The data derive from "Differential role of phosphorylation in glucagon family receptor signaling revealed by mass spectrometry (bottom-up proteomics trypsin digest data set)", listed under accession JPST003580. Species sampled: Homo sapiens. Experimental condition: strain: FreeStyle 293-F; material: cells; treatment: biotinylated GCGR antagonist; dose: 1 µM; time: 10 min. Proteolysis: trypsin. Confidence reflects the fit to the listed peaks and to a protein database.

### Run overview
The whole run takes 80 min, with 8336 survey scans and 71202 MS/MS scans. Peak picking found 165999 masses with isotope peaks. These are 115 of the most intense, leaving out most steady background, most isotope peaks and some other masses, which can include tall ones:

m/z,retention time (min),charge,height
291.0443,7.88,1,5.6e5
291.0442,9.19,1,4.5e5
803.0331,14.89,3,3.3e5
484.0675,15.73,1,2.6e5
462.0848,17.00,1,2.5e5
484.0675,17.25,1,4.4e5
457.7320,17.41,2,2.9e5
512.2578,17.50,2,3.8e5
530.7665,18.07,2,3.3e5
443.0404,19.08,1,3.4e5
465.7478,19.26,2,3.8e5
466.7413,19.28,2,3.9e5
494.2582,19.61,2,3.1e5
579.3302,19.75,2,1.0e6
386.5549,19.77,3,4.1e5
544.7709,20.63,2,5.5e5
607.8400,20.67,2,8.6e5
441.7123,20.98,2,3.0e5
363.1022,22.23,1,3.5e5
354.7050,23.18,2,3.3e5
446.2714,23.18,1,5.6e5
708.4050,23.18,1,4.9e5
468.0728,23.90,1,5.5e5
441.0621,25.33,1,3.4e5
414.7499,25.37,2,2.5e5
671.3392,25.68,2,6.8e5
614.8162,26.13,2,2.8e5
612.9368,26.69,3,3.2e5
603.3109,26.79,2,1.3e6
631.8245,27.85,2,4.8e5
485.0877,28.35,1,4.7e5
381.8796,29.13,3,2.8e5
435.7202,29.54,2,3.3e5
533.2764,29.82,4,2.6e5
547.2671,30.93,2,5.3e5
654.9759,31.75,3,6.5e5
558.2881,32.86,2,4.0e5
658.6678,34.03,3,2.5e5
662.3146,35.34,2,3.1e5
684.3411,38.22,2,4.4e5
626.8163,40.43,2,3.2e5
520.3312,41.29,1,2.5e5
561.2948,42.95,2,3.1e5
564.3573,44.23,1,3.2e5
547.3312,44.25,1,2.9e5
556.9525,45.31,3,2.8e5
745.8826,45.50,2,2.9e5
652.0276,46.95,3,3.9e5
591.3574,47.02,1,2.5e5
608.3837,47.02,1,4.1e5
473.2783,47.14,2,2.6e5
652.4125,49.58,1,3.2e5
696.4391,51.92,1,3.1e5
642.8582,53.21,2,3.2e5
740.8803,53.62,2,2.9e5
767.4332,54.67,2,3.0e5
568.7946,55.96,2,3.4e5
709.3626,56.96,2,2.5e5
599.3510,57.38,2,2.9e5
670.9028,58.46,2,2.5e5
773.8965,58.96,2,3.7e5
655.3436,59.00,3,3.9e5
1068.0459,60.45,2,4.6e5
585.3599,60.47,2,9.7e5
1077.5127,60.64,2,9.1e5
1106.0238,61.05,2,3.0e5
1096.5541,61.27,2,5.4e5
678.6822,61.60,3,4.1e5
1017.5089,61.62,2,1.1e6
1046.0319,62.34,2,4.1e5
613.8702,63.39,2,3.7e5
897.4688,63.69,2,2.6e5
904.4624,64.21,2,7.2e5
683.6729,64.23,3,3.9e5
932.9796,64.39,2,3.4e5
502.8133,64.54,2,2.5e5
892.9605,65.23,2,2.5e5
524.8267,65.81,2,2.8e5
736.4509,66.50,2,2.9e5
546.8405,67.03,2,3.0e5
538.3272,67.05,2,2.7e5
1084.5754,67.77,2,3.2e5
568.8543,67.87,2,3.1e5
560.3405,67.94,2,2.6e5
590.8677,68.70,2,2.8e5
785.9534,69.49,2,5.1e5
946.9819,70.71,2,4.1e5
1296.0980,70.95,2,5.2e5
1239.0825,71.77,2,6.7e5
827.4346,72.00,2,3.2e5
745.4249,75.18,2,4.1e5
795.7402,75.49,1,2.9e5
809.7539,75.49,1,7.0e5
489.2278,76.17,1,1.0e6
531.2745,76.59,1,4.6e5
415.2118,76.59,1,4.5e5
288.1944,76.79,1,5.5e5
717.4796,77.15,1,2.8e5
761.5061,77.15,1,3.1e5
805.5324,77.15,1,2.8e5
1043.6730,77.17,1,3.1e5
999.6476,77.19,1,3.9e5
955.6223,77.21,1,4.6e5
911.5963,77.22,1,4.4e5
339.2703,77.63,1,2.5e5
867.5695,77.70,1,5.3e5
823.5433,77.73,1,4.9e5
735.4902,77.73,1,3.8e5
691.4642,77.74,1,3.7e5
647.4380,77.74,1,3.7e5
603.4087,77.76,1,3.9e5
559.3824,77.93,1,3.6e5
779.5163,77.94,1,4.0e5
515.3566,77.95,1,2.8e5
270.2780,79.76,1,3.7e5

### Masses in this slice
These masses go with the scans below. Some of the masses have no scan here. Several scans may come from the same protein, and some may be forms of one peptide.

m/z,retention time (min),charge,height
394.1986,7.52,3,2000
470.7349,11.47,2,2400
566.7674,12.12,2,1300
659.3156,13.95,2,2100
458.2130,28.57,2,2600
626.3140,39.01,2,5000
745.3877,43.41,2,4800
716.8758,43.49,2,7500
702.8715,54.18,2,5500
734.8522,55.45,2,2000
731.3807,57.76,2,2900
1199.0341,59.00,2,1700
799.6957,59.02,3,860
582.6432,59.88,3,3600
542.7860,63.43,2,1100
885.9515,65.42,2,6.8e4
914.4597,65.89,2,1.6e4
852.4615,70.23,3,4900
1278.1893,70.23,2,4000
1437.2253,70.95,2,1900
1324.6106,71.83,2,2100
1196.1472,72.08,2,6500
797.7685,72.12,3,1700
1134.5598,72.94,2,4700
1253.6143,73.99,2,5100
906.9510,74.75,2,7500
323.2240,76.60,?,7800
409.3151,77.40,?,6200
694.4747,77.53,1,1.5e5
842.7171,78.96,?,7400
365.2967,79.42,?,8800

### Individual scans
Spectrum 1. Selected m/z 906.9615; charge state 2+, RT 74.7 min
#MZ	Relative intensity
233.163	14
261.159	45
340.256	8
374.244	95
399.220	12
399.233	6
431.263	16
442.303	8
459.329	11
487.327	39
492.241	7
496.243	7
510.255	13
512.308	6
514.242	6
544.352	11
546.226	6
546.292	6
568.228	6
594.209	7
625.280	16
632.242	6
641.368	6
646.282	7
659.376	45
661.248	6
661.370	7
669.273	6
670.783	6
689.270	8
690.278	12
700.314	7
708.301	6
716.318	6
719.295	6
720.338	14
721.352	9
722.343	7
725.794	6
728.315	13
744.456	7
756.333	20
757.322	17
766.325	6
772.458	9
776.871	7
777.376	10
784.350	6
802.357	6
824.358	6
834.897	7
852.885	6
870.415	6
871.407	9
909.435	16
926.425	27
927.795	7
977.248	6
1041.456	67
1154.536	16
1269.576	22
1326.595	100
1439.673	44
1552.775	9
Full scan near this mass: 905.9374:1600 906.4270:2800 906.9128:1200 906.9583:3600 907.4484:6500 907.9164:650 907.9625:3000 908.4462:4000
Putative IDs:
- FLILGDIDGLMDEFSK 0.99
Fragment matches: 510.26 = y4; 625.28 = y5; 756.33 = y6; 926.43 = y8; 1041.46 = y9; 1154.54 = y10; 1269.58 = y11; 1326.60 = y12; 1439.67 = y13; 720.34 = y13^2; 1552.78 = y14; 776.87 = y14^2; 261.16 = b2; 374.24 = b3; 487.33 = b4; 544.35 = b5; 659.38 = b6; 772.46 = b7; 492.24 = y4-H2O; 641.37 = b6-H2O; 233.16 = a2; 459.33 = a4; 777.38 = y14^2 M+1

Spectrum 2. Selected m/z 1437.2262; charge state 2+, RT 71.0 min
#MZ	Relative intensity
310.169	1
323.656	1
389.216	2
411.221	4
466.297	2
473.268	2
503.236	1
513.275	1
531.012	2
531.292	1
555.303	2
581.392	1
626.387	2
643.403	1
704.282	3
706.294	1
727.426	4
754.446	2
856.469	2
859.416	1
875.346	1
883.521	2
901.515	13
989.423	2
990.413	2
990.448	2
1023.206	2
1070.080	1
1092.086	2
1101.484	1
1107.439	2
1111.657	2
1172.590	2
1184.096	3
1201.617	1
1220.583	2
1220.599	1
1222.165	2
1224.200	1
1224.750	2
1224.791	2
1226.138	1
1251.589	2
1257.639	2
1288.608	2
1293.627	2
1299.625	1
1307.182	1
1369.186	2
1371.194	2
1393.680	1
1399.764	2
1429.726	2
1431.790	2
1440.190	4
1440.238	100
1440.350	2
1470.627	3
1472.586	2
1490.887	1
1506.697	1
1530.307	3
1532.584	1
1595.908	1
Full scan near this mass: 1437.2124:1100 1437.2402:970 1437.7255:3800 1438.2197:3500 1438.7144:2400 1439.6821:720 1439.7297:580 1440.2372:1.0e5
Putative IDs: unassigned

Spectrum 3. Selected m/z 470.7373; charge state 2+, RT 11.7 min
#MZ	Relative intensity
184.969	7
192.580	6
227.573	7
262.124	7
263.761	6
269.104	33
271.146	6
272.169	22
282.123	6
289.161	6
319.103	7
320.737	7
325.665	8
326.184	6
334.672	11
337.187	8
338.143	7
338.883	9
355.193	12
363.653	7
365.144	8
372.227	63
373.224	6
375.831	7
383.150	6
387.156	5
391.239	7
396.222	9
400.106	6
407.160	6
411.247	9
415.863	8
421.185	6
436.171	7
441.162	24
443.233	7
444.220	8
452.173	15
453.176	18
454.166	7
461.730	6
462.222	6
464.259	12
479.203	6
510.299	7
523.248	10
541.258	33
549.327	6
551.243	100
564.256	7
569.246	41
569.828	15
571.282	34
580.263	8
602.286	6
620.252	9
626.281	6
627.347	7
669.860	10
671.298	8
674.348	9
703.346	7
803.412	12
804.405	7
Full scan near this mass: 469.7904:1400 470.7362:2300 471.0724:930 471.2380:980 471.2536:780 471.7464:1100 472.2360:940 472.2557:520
Putative IDs:
- HMNSVPQK 0.85
Fragment matches: 372.23 = y3; 803.41 = y7; 269.10 = b2; 383.15 = b3; 569.25 = b5; 355.19 = y3-NH3; 365.14 = b3-H2O; 452.17 = b4-H2O; 551.24 = b5-H2O; 541.26 = a5; 461.73 = p-H2O^2; 462.22 = p-NH3^2

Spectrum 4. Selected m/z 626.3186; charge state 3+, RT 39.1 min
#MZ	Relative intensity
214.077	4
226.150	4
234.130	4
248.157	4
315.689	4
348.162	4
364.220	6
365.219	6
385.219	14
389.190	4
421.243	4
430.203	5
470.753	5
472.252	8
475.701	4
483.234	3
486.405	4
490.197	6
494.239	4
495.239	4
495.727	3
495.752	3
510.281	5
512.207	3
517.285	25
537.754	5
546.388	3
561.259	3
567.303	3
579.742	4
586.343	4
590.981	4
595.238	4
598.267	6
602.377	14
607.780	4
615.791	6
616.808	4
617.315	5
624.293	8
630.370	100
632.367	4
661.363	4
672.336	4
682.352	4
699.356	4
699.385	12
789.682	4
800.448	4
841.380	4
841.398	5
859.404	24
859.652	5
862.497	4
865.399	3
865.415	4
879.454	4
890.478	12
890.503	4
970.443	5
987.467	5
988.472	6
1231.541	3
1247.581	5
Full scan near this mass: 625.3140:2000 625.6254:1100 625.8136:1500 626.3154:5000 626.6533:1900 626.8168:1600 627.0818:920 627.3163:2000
Putative IDs: none found

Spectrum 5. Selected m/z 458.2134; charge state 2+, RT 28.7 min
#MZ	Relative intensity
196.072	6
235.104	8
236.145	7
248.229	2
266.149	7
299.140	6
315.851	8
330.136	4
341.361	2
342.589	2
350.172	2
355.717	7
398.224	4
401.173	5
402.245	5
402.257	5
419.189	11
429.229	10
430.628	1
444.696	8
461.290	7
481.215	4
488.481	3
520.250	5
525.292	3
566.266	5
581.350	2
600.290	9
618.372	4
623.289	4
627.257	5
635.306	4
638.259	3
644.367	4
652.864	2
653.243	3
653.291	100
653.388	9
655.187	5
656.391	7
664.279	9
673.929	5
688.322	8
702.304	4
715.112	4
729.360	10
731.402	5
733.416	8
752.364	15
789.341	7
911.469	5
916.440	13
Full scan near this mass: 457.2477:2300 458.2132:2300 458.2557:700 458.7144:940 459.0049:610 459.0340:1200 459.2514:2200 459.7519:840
Putative IDs:
- YVSFEDR 0.95
Fragment matches: 419.19 = y3; 566.27 = y4; 653.29 = y5; 752.36 = y6; 350.17 = b3

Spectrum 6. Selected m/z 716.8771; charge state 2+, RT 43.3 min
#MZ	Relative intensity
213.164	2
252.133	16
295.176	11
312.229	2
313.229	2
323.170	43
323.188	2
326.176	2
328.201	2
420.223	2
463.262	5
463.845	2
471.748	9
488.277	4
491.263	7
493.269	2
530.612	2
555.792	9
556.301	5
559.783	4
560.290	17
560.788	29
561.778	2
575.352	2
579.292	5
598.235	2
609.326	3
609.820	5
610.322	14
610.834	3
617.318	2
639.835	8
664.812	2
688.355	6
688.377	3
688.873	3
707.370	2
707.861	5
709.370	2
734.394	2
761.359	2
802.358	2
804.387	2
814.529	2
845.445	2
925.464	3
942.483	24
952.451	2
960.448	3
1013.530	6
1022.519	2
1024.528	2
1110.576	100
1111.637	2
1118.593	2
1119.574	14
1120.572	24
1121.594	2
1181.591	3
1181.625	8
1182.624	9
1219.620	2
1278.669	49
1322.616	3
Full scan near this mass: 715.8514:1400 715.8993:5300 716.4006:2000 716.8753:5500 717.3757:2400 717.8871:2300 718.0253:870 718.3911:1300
Putative IDs:
- GPPAPAPEVEELAR 0.99
Fragment matches: 488.28 = y4; 617.32 = y5; 845.45 = y7; 942.48 = y8; 471.75 = y8^2; 1013.53 = y9; 1110.58 = y10; 555.79 = y10^2; 1181.63 = y11; 1278.67 = y12; 639.84 = y12^2; 688.36 = y13^2; 252.13 = b3; 323.17 = b4; 420.22 = b5; 491.26 = b6; 925.46 = y8-NH3; 295.18 = a4; 463.26 = a6; 707.86 = p-H2O^2; 1182.62 = y11 M+1

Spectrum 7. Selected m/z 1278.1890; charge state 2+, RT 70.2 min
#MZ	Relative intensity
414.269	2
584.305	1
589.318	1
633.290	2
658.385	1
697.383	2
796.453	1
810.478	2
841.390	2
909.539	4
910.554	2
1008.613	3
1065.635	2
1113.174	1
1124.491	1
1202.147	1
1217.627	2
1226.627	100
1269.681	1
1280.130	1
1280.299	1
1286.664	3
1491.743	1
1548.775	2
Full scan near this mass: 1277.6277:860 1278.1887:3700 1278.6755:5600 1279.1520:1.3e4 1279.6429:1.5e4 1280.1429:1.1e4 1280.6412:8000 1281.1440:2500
Putative IDs:
- LGANEVLLVVGGFGSQQSPIDVVEK 0.90
Fragment matches: 589.32 = y5; 1286.66 = y12; 584.31 = b6; 697.38 = b7; 810.48 = b8; 909.54 = b9; 1008.61 = b10; 1065.64 = b11; 1269.68 = p-NH3^2

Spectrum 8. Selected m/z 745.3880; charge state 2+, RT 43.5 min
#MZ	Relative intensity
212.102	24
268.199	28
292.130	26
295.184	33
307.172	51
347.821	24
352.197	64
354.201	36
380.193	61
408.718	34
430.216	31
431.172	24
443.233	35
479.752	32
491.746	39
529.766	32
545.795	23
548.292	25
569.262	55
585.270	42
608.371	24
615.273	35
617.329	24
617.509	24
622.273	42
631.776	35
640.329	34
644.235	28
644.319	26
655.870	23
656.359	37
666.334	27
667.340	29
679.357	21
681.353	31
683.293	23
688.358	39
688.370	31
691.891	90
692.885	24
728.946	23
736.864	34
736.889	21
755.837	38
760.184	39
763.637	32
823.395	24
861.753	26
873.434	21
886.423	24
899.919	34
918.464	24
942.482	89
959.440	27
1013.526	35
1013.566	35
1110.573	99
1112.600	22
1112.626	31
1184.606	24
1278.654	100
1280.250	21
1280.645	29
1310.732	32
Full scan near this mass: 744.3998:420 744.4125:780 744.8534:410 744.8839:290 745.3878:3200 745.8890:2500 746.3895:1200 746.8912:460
Putative IDs:
- [Carbamidomethyl]-GPPAPAPEVEELAR 0.40
Fragment matches: 617.33 = y5; 942.48 = y8; 1013.53 = y9; 1110.57 = y10; 1278.65 = y12; 688.37 = y13^2; 212.10 = b2; 380.19 = b4; 548.29 = b6; 873.43 = b9; 679.36 = y13-H2O^2; 352.20 = a4; 736.86 = p-NH3^2

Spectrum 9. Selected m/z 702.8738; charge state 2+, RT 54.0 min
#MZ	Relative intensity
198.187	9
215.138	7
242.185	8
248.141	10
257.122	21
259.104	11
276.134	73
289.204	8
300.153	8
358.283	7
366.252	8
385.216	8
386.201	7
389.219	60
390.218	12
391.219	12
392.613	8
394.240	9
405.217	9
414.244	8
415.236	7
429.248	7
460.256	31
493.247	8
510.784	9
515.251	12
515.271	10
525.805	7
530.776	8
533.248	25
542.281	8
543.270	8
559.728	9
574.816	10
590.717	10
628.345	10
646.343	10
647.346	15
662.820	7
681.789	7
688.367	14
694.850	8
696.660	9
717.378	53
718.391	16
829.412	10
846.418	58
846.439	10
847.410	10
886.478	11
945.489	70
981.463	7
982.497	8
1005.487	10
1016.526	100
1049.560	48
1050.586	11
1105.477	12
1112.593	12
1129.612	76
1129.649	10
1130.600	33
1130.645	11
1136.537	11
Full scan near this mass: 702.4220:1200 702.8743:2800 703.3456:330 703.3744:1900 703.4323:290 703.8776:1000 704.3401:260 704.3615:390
Putative IDs:
- FQLAVEALEQEK 0.99
Fragment matches: 646.34 = y5; 717.38 = y6; 846.42 = y7; 945.49 = y8; 1016.53 = y9; 1129.61 = y10; 276.13 = b2; 389.22 = b3; 460.26 = b4; 688.37 = b6; 386.20 = y3-H2O; 515.25 = y4-H2O; 1112.59 = y10-NH3; 248.14 = a2; 300.15 = int(AVE)

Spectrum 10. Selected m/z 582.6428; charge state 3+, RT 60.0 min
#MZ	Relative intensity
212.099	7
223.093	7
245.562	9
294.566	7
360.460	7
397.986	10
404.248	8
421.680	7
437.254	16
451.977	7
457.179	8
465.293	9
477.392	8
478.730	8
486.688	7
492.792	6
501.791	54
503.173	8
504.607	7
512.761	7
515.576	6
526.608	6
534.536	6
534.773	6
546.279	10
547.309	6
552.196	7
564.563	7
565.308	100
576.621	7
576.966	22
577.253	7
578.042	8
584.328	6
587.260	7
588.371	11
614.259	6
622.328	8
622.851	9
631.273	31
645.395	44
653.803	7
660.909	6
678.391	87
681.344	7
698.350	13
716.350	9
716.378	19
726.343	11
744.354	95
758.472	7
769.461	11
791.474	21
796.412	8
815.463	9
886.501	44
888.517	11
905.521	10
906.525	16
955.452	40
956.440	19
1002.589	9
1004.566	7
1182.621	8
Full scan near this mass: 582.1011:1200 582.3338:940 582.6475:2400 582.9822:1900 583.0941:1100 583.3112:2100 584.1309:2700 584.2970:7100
Putative IDs:
- EREESLPNLLQYVR 0.99
Fragment matches: 437.25 = y3; 565.31 = y4; 678.39 = y5; 791.47 = y6; 905.52 = y7; 1002.59 = y8; 501.79 = y8^2; 631.27 = b5; 744.35 = b6; 955.45 = b8; 534.77 = b9^2; 726.34 = b6-H2O; 576.97 = p-NH3^3

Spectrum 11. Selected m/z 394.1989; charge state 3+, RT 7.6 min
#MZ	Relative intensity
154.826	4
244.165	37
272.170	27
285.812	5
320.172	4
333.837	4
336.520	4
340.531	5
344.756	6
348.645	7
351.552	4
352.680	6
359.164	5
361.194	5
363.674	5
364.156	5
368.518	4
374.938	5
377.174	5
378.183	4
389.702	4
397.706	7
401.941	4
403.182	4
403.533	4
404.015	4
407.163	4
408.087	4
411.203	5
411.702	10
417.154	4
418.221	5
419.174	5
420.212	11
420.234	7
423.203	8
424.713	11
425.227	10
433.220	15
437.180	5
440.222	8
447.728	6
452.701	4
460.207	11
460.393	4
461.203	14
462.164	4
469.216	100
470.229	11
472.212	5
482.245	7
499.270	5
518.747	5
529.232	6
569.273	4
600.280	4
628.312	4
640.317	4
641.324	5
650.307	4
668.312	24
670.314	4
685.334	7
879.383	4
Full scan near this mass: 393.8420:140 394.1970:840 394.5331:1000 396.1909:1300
Putative IDs:
- RRGEEGHDPK 0.98
Fragment matches: 244.17 = y2; 499.27 = b4; 628.31 = b5; 685.33 = b6; 411.70 = b7^2; 469.22 = b8^2; 482.25 = b4-NH3; 668.31 = b6-NH3; 403.18 = b7-NH3^2; 460.21 = b8-H2O^2; 407.16 = int(GHDP); 472.21 = int(RGEE)

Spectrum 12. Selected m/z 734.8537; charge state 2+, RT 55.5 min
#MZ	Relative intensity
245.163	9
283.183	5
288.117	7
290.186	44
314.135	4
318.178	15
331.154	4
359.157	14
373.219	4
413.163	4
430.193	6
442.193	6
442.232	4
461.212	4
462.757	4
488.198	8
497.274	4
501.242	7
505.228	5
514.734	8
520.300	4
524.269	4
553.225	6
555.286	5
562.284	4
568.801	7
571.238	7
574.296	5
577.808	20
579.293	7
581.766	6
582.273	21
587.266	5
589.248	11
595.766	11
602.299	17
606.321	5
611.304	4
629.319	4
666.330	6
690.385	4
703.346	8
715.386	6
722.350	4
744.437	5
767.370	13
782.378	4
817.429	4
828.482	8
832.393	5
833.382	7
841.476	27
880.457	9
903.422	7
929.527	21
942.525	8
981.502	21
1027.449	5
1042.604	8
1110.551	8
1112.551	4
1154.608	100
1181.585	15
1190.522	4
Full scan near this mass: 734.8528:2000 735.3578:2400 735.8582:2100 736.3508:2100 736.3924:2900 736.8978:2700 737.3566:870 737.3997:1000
Putative IDs:
- TGEAETITSHYLF 0.99
Fragment matches: 442.23 = y3; 579.29 = y4; 666.33 = y5; 767.37 = y6; 880.46 = y7; 981.50 = y8; 1110.55 = y9; 1181.59 = y10; 288.12 = b3; 359.16 = b4; 488.20 = b5; 589.25 = b6; 1027.45 = b10; 1190.52 = b11; 595.77 = b11^2; 571.24 = b6-H2O; 505.23 = b10-H2O^2; 501.24 = int(SHYL)

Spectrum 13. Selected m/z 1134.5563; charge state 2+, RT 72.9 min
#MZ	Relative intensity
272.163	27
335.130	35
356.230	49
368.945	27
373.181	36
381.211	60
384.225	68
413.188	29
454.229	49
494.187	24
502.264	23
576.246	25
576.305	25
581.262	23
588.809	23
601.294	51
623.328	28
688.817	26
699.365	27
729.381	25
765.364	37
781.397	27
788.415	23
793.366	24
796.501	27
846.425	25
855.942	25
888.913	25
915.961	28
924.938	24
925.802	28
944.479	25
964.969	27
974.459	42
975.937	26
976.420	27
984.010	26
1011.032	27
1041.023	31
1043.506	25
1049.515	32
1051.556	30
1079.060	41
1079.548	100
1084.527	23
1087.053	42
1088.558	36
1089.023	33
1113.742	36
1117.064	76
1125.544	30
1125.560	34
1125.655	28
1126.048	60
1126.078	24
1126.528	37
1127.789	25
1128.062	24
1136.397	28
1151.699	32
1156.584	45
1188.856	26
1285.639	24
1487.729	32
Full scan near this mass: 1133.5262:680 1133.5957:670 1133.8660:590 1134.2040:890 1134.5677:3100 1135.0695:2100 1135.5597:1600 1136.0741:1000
Putative IDs:
- VGNLSFYTTEEQIYELFSK 0.55
Fragment matches: 381.21 = y3; 623.33 = y5; 1156.58 = y9; 1285.64 = y10; 1487.73 = y12; 384.23 = b4; 781.40 = b7; 454.23 = b5-NH3; 601.29 = b6-NH3; 356.23 = a4; 1125.56 = p-H2O^2; 1126.05 = p-NH3^2

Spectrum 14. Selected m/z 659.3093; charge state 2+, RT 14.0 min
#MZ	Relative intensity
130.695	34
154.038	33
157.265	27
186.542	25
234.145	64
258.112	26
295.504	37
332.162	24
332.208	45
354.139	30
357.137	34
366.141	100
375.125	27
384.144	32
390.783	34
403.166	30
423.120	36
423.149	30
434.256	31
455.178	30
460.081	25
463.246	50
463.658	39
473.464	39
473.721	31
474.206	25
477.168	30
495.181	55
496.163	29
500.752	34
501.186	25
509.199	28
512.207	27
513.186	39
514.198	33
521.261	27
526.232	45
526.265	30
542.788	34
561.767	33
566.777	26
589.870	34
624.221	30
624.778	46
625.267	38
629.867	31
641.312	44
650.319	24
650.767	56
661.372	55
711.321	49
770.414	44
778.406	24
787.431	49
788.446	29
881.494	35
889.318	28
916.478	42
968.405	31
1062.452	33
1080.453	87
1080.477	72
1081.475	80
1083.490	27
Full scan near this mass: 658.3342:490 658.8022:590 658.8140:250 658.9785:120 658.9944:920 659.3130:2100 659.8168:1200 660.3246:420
Putative IDs:
- EGNTEQPVQTSK 0.90
Fragment matches: 234.15 = y2; 463.25 = y4; 787.43 = y7; 916.48 = y8; 770.41 = y7-NH3; 500.75 = y9-NH3^2; 513.19 = b5-H2O; 650.32 = p-H2O^2

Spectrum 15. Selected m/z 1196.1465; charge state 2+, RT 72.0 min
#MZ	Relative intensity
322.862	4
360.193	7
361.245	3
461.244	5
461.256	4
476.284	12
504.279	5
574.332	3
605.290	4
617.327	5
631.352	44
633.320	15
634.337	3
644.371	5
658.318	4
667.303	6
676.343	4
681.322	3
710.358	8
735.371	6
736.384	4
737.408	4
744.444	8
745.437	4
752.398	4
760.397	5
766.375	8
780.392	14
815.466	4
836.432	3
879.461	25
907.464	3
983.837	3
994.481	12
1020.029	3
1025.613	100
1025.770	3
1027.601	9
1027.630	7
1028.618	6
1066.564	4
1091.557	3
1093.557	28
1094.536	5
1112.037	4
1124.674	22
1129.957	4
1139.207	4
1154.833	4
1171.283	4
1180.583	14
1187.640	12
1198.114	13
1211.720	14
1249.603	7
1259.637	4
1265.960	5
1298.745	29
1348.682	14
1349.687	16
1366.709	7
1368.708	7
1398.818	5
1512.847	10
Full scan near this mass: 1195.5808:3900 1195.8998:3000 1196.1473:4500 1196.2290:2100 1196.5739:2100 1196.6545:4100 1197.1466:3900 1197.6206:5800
Putative IDs:
- GIAYVEFVDVSSVPLAIGLTGQR 0.99
Fragment matches: 360.19 = y3; 461.24 = y4; 574.33 = y5; 631.35 = y6; 744.44 = y7; 815.47 = y8; 1025.61 = y10; 1124.67 = y11; 1211.72 = y12; 1298.75 = y13; 1512.85 = y15; 504.28 = b5; 633.32 = b6; 780.39 = b7; 879.46 = b8; 994.48 = b9; 1093.56 = b10; 1180.58 = b11; 1366.71 = b13; 1066.56 = y20-H2O^2; 1249.60 = b12-H2O; 1348.68 = b13-H2O; 476.28 = a5; 752.40 = a7; 1187.64 = p-NH3^2; 1349.69 = b13-H2O M+1

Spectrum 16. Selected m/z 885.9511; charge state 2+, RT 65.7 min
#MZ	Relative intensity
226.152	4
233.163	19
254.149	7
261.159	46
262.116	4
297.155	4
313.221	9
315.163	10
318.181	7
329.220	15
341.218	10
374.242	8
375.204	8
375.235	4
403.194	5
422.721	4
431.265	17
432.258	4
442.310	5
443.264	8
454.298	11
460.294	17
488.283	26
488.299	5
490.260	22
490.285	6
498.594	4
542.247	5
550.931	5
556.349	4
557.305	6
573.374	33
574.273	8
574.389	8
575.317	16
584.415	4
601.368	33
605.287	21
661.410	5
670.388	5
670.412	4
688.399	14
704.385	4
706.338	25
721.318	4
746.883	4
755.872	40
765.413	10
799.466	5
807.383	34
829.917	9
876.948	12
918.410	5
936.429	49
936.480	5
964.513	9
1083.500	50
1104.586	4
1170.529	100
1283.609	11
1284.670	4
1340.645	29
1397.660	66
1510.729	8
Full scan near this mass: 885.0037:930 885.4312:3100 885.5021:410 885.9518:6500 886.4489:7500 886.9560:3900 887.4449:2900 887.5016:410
Putative IDs:
- LFIGGLSFETTDDSLR 0.99
Fragment matches: 375.24 = y3; 490.26 = y4; 605.29 = y5; 706.34 = y6; 807.38 = y7; 936.43 = y8; 1083.50 = y9; 542.25 = y9^2; 1170.53 = y10; 1283.61 = y11; 1340.65 = y12; 1397.66 = y13; 1510.73 = y14; 755.87 = y14^2; 261.16 = b2; 374.24 = b3; 431.27 = b4; 488.28 = b5; 601.37 = b6; 688.40 = b7; 964.51 = b9; 918.41 = y8-H2O; 670.39 = b7-H2O; 233.16 = a2; 460.29 = a5; 573.37 = a6; 876.95 = p-H2O^2; 318.18 = int(FIG); 341.22 = int(IGGL); 375.20 = int(FIGG)

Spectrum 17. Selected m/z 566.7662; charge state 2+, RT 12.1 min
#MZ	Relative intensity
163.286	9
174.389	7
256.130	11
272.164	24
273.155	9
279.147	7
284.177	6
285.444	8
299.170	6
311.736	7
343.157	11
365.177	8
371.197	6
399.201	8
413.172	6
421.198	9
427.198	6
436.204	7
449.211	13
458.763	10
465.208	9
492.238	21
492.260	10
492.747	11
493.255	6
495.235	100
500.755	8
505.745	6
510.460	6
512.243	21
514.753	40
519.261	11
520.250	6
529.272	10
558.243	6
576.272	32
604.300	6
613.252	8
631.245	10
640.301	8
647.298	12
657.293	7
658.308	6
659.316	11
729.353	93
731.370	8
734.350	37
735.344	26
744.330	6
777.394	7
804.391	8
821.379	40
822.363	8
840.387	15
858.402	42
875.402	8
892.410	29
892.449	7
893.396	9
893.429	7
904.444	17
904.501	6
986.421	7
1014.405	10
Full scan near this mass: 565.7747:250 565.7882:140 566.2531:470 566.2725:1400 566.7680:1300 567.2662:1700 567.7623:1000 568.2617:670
Putative IDs: unknown

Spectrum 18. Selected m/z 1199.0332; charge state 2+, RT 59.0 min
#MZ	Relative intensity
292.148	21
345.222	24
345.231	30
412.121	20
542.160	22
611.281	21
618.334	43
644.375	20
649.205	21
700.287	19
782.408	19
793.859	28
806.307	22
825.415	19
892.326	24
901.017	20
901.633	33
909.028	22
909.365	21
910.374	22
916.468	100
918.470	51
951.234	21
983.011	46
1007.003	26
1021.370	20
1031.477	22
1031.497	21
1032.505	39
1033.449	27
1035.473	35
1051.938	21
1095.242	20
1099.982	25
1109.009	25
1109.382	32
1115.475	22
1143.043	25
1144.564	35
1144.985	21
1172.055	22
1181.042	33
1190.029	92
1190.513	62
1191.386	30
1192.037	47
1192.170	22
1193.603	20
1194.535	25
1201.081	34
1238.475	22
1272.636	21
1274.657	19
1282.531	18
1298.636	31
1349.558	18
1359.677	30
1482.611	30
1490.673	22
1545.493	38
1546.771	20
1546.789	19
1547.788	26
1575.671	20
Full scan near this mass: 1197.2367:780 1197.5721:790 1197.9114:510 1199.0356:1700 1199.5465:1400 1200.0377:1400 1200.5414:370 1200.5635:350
Putative IDs:
- QAC[Carbamidomethyl]C[Carbamidomethyl]EFLESQLDPSNC[Carbamidomethyl]LGIR 0.90
Fragment matches: 345.22 = y3; 618.33 = y5; 916.47 = y8; 1031.50 = y9; 1144.56 = y10; 1272.64 = y11; 1359.68 = y12; 649.21 = b5; 909.37 = b7; 892.33 = b7-NH3; 1021.37 = b8-NH3; 1349.56 = b11-NH3; 1190.03 = p-H2O^2; 1190.51 = p-NH3^2; 910.37 = b7 M+1

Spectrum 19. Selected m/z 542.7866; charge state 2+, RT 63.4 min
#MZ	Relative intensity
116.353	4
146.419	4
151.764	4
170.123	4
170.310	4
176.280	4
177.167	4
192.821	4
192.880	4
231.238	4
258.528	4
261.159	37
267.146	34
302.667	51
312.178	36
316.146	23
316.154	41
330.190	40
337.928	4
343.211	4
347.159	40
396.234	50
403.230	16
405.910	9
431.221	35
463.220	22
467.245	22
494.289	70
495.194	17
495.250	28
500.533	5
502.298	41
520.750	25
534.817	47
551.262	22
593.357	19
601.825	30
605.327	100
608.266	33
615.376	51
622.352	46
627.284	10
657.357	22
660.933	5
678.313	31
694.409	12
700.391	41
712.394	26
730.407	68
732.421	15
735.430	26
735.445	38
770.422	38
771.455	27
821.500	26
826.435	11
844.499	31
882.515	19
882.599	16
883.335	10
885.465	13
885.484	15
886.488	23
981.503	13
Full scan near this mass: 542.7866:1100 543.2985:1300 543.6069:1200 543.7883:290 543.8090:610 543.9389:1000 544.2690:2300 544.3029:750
Putative IDs:
- SDFLQSFLK 0.98
Fragment matches: 622.35 = y5; 735.45 = y6; 882.52 = y7; 463.22 = b4; 678.31 = b6; 605.33 = y5-NH3

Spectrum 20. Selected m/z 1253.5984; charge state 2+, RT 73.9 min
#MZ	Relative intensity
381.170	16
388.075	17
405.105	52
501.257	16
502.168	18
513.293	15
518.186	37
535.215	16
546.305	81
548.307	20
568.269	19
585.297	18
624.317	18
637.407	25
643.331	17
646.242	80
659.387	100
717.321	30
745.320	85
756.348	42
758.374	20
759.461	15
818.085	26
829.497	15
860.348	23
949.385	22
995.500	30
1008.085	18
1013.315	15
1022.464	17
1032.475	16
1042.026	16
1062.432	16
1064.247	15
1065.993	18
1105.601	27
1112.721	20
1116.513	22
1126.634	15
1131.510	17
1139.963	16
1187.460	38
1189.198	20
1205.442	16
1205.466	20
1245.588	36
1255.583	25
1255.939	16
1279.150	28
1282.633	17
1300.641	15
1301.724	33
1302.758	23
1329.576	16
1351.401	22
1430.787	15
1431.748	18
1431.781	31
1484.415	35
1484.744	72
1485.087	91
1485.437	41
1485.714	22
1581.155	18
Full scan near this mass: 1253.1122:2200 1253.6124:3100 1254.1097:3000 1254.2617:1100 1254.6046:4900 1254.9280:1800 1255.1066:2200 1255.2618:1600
Putative IDs:
- C[Carbamidomethyl]DEIQVDSEEPVFEAVINWVK 0.99
Fragment matches: 546.31 = y4; 659.39 = y5; 829.50 = y7; 1105.60 = y9; 1301.72 = y11; 1430.79 = y12; 405.11 = b3; 518.19 = b4; 646.24 = b5; 745.32 = b6; 860.35 = b7; 1205.47 = b10; 1187.46 = b10-H2O; 717.32 = a6

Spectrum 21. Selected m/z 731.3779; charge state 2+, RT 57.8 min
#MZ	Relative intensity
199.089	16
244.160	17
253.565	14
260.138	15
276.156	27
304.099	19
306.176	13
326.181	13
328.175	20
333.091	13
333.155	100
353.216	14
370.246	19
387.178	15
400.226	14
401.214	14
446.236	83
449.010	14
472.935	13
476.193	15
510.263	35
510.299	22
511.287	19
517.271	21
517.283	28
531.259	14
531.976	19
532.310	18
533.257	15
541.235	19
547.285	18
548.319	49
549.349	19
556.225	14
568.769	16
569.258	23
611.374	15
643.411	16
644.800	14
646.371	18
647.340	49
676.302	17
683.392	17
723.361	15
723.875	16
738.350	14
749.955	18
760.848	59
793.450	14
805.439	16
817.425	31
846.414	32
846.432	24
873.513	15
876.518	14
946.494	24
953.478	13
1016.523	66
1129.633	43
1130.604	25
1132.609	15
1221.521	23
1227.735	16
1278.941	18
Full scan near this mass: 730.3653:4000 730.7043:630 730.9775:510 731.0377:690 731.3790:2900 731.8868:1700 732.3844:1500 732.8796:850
Compared with scan 9, this peptide measures about 57.01 Da heavier. Recurring here: scan 9's y7 and y9. Moved by the same mass: scan 9's b3 to 446.24, b4 to 517.27.
Putative IDs:
- [Carbamidomethyl]-FQLAVEALEQEK 0.55
Fragment matches: 276.16 = y2; 533.26 = y4; 846.41 = y7; 1016.52 = y9; 333.16 = b2; 446.24 = b3; 517.27 = b4

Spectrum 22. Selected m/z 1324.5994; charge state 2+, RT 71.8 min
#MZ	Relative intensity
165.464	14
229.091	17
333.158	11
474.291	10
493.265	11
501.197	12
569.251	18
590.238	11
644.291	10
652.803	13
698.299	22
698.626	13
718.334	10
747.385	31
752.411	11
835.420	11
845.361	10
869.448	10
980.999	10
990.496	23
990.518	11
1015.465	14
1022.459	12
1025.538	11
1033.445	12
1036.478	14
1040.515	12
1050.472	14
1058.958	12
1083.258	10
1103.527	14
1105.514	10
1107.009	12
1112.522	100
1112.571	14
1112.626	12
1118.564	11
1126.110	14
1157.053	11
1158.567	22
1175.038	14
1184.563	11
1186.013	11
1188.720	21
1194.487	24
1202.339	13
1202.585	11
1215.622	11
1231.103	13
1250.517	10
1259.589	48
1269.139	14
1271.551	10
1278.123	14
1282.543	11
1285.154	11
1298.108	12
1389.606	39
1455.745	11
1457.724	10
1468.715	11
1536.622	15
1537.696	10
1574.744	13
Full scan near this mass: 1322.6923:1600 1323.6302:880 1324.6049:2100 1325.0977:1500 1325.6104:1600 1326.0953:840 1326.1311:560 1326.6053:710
Putative IDs:
- SLNAFNVGDDC[Carbamidomethyl]PVFPGLFEFC[Carbamidomethyl]SR 0.90
Fragment matches: 569.25 = y4; 698.30 = y5; 845.36 = y6; 1015.47 = y8; 1112.52 = y9; 1259.59 = y10; 1389.61 = b13; 333.16 = int(NAF)

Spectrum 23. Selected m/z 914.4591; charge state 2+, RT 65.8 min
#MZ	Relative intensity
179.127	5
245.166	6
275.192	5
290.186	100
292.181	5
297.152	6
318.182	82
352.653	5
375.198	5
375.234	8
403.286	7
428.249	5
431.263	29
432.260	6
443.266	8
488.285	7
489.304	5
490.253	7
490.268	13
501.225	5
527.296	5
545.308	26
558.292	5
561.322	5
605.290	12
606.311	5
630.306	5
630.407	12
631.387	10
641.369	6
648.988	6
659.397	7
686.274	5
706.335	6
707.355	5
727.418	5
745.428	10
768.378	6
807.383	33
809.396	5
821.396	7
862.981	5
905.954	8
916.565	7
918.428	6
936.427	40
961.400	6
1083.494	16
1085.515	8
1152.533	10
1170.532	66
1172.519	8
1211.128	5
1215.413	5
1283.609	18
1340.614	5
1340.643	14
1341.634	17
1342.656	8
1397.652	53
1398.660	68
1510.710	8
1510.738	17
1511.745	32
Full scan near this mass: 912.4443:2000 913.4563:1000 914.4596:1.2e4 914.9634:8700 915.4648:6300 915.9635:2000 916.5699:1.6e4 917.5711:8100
Against scan 16, the neutral mass is about 57.02 Da heavier. The peaks in common include that scan's y7, y8, y9, y10, y11, y12, y13 and y14. Shifted by that mass: that scan's b2 to 318.18, b3 to 431.26, b4 to 488.29, b5 to 545.31, b7 to 745.43.
Putative IDs:
- [Carbamidomethyl]-LFIGGLSFETTDDSLR 0.65
Fragment matches: 375.23 = y3; 490.27 = y4; 605.29 = y5; 706.34 = y6; 807.38 = y7; 936.43 = y8; 1083.49 = y9; 1170.53 = y10; 1283.61 = y11; 1340.64 = y12; 1397.65 = y13; 1510.74 = y14; 318.18 = b2; 431.26 = b3; 488.29 = b4; 545.31 = b5; 745.43 = b7; 918.43 = y8-H2O; 527.30 = b5-H2O; 727.42 = b7-H2O; 290.19 = a2; 905.95 = p-NH3^2; 1398.66 = y13 M+1

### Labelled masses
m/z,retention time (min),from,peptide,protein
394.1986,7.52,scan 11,RRGEEGHDPK,HNRNPA3
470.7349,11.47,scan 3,HMNSVPQK,NUP107
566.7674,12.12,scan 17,unassigned,-
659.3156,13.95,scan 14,EGNTEQPVQTSK,RCOR3
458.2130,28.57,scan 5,YVSFEDR,FHL3
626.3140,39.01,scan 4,unassigned,-
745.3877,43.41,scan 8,[Carbamidomethyl]-GPPAPAPEVEELAR (only a guess),"NES, if the peptide is right"
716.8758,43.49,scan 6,GPPAPAPEVEELAR,NES
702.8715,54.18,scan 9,FQLAVEALEQEK,NES
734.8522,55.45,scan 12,TGEAETITSHYLF,KDELR1
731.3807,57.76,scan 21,[Carbamidomethyl]-FQLAVEALEQEK (uncertain),"NES, if the peptide is right"
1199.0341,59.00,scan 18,QAC[Carbamidomethyl]C[Carbamidomethyl]EFLESQLDPSNC[Carbamidomethyl]LGIR,KLHL12
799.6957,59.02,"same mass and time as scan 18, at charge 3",QAC[Carbamidomethyl]C[Carbamidomethyl]EFLESQLDPSNC[Carbamidomethyl]LGIR,KLHL12
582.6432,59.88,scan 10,EREESLPNLLQYVR,KLHL12
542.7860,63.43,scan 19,SDFLQSFLK,NUP107
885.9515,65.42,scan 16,LFIGGLSFETTDDSLR,HNRNPA3
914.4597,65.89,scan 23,[Carbamidomethyl]-LFIGGLSFETTDDSLR (uncertain),"HNRNPA3, if the peptide is right"
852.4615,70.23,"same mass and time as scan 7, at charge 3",LGANEVLLVVGGFGSQQSPIDVVEK,KLHL12
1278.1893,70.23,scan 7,LGANEVLLVVGGFGSQQSPIDVVEK,KLHL12
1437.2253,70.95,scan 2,unassigned,-
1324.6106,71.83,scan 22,SLNAFNVGDDC[Carbamidomethyl]PVFPGLFEFC[Carbamidomethyl]SR,HDAC3
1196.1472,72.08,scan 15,GIAYVEFVDVSSVPLAIGLTGQR,RBM39
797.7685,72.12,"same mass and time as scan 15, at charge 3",GIAYVEFVDVSSVPLAIGLTGQR,RBM39
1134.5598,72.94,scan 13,VGNLSFYTTEEQIYELFSK (uncertain),"NCBP2, if the peptide is right"
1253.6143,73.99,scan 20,C[Carbamidomethyl]DEIQVDSEEPVFEAVINWVK,KLHL12
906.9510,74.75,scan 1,FLILGDIDGLMDEFSK,NUP107
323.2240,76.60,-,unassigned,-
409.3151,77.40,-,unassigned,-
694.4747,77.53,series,"likely an ethoxylated polymer, one of a series 44.026 Da apart in neutral mass",-
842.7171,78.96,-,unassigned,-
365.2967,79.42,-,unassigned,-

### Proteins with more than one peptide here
- Scans 1, 3 and 19: 3 peptides of Nuclear pore complex protein Nup107 (NUP107, P57740). These scans cover residues 156-164, 518-533 and 766-773 of its 925 residues.
- Scans 6 and 9: 2 peptides of Nestin (NES, P48681). These scans cover residues 167-180 and 260-271 of its 1621 residues. Scans 8 and 21 may belong here too.
- Scans 7, 10, 18 and 20: 4 peptides of Kelch-like protein 12 (KLHL12, Q53G59). These scans cover residues 120-139, 185-205, 210-223 and 277-301 of its 568 residues.
- Scans 11 and 16: 2 peptides of Heterogeneous nuclear ribonucleoprotein A3 (HNRNPA3, P51991). These scans cover residues 20-29 and 37-52 of its 378 residues. Scan 23 may belong here too.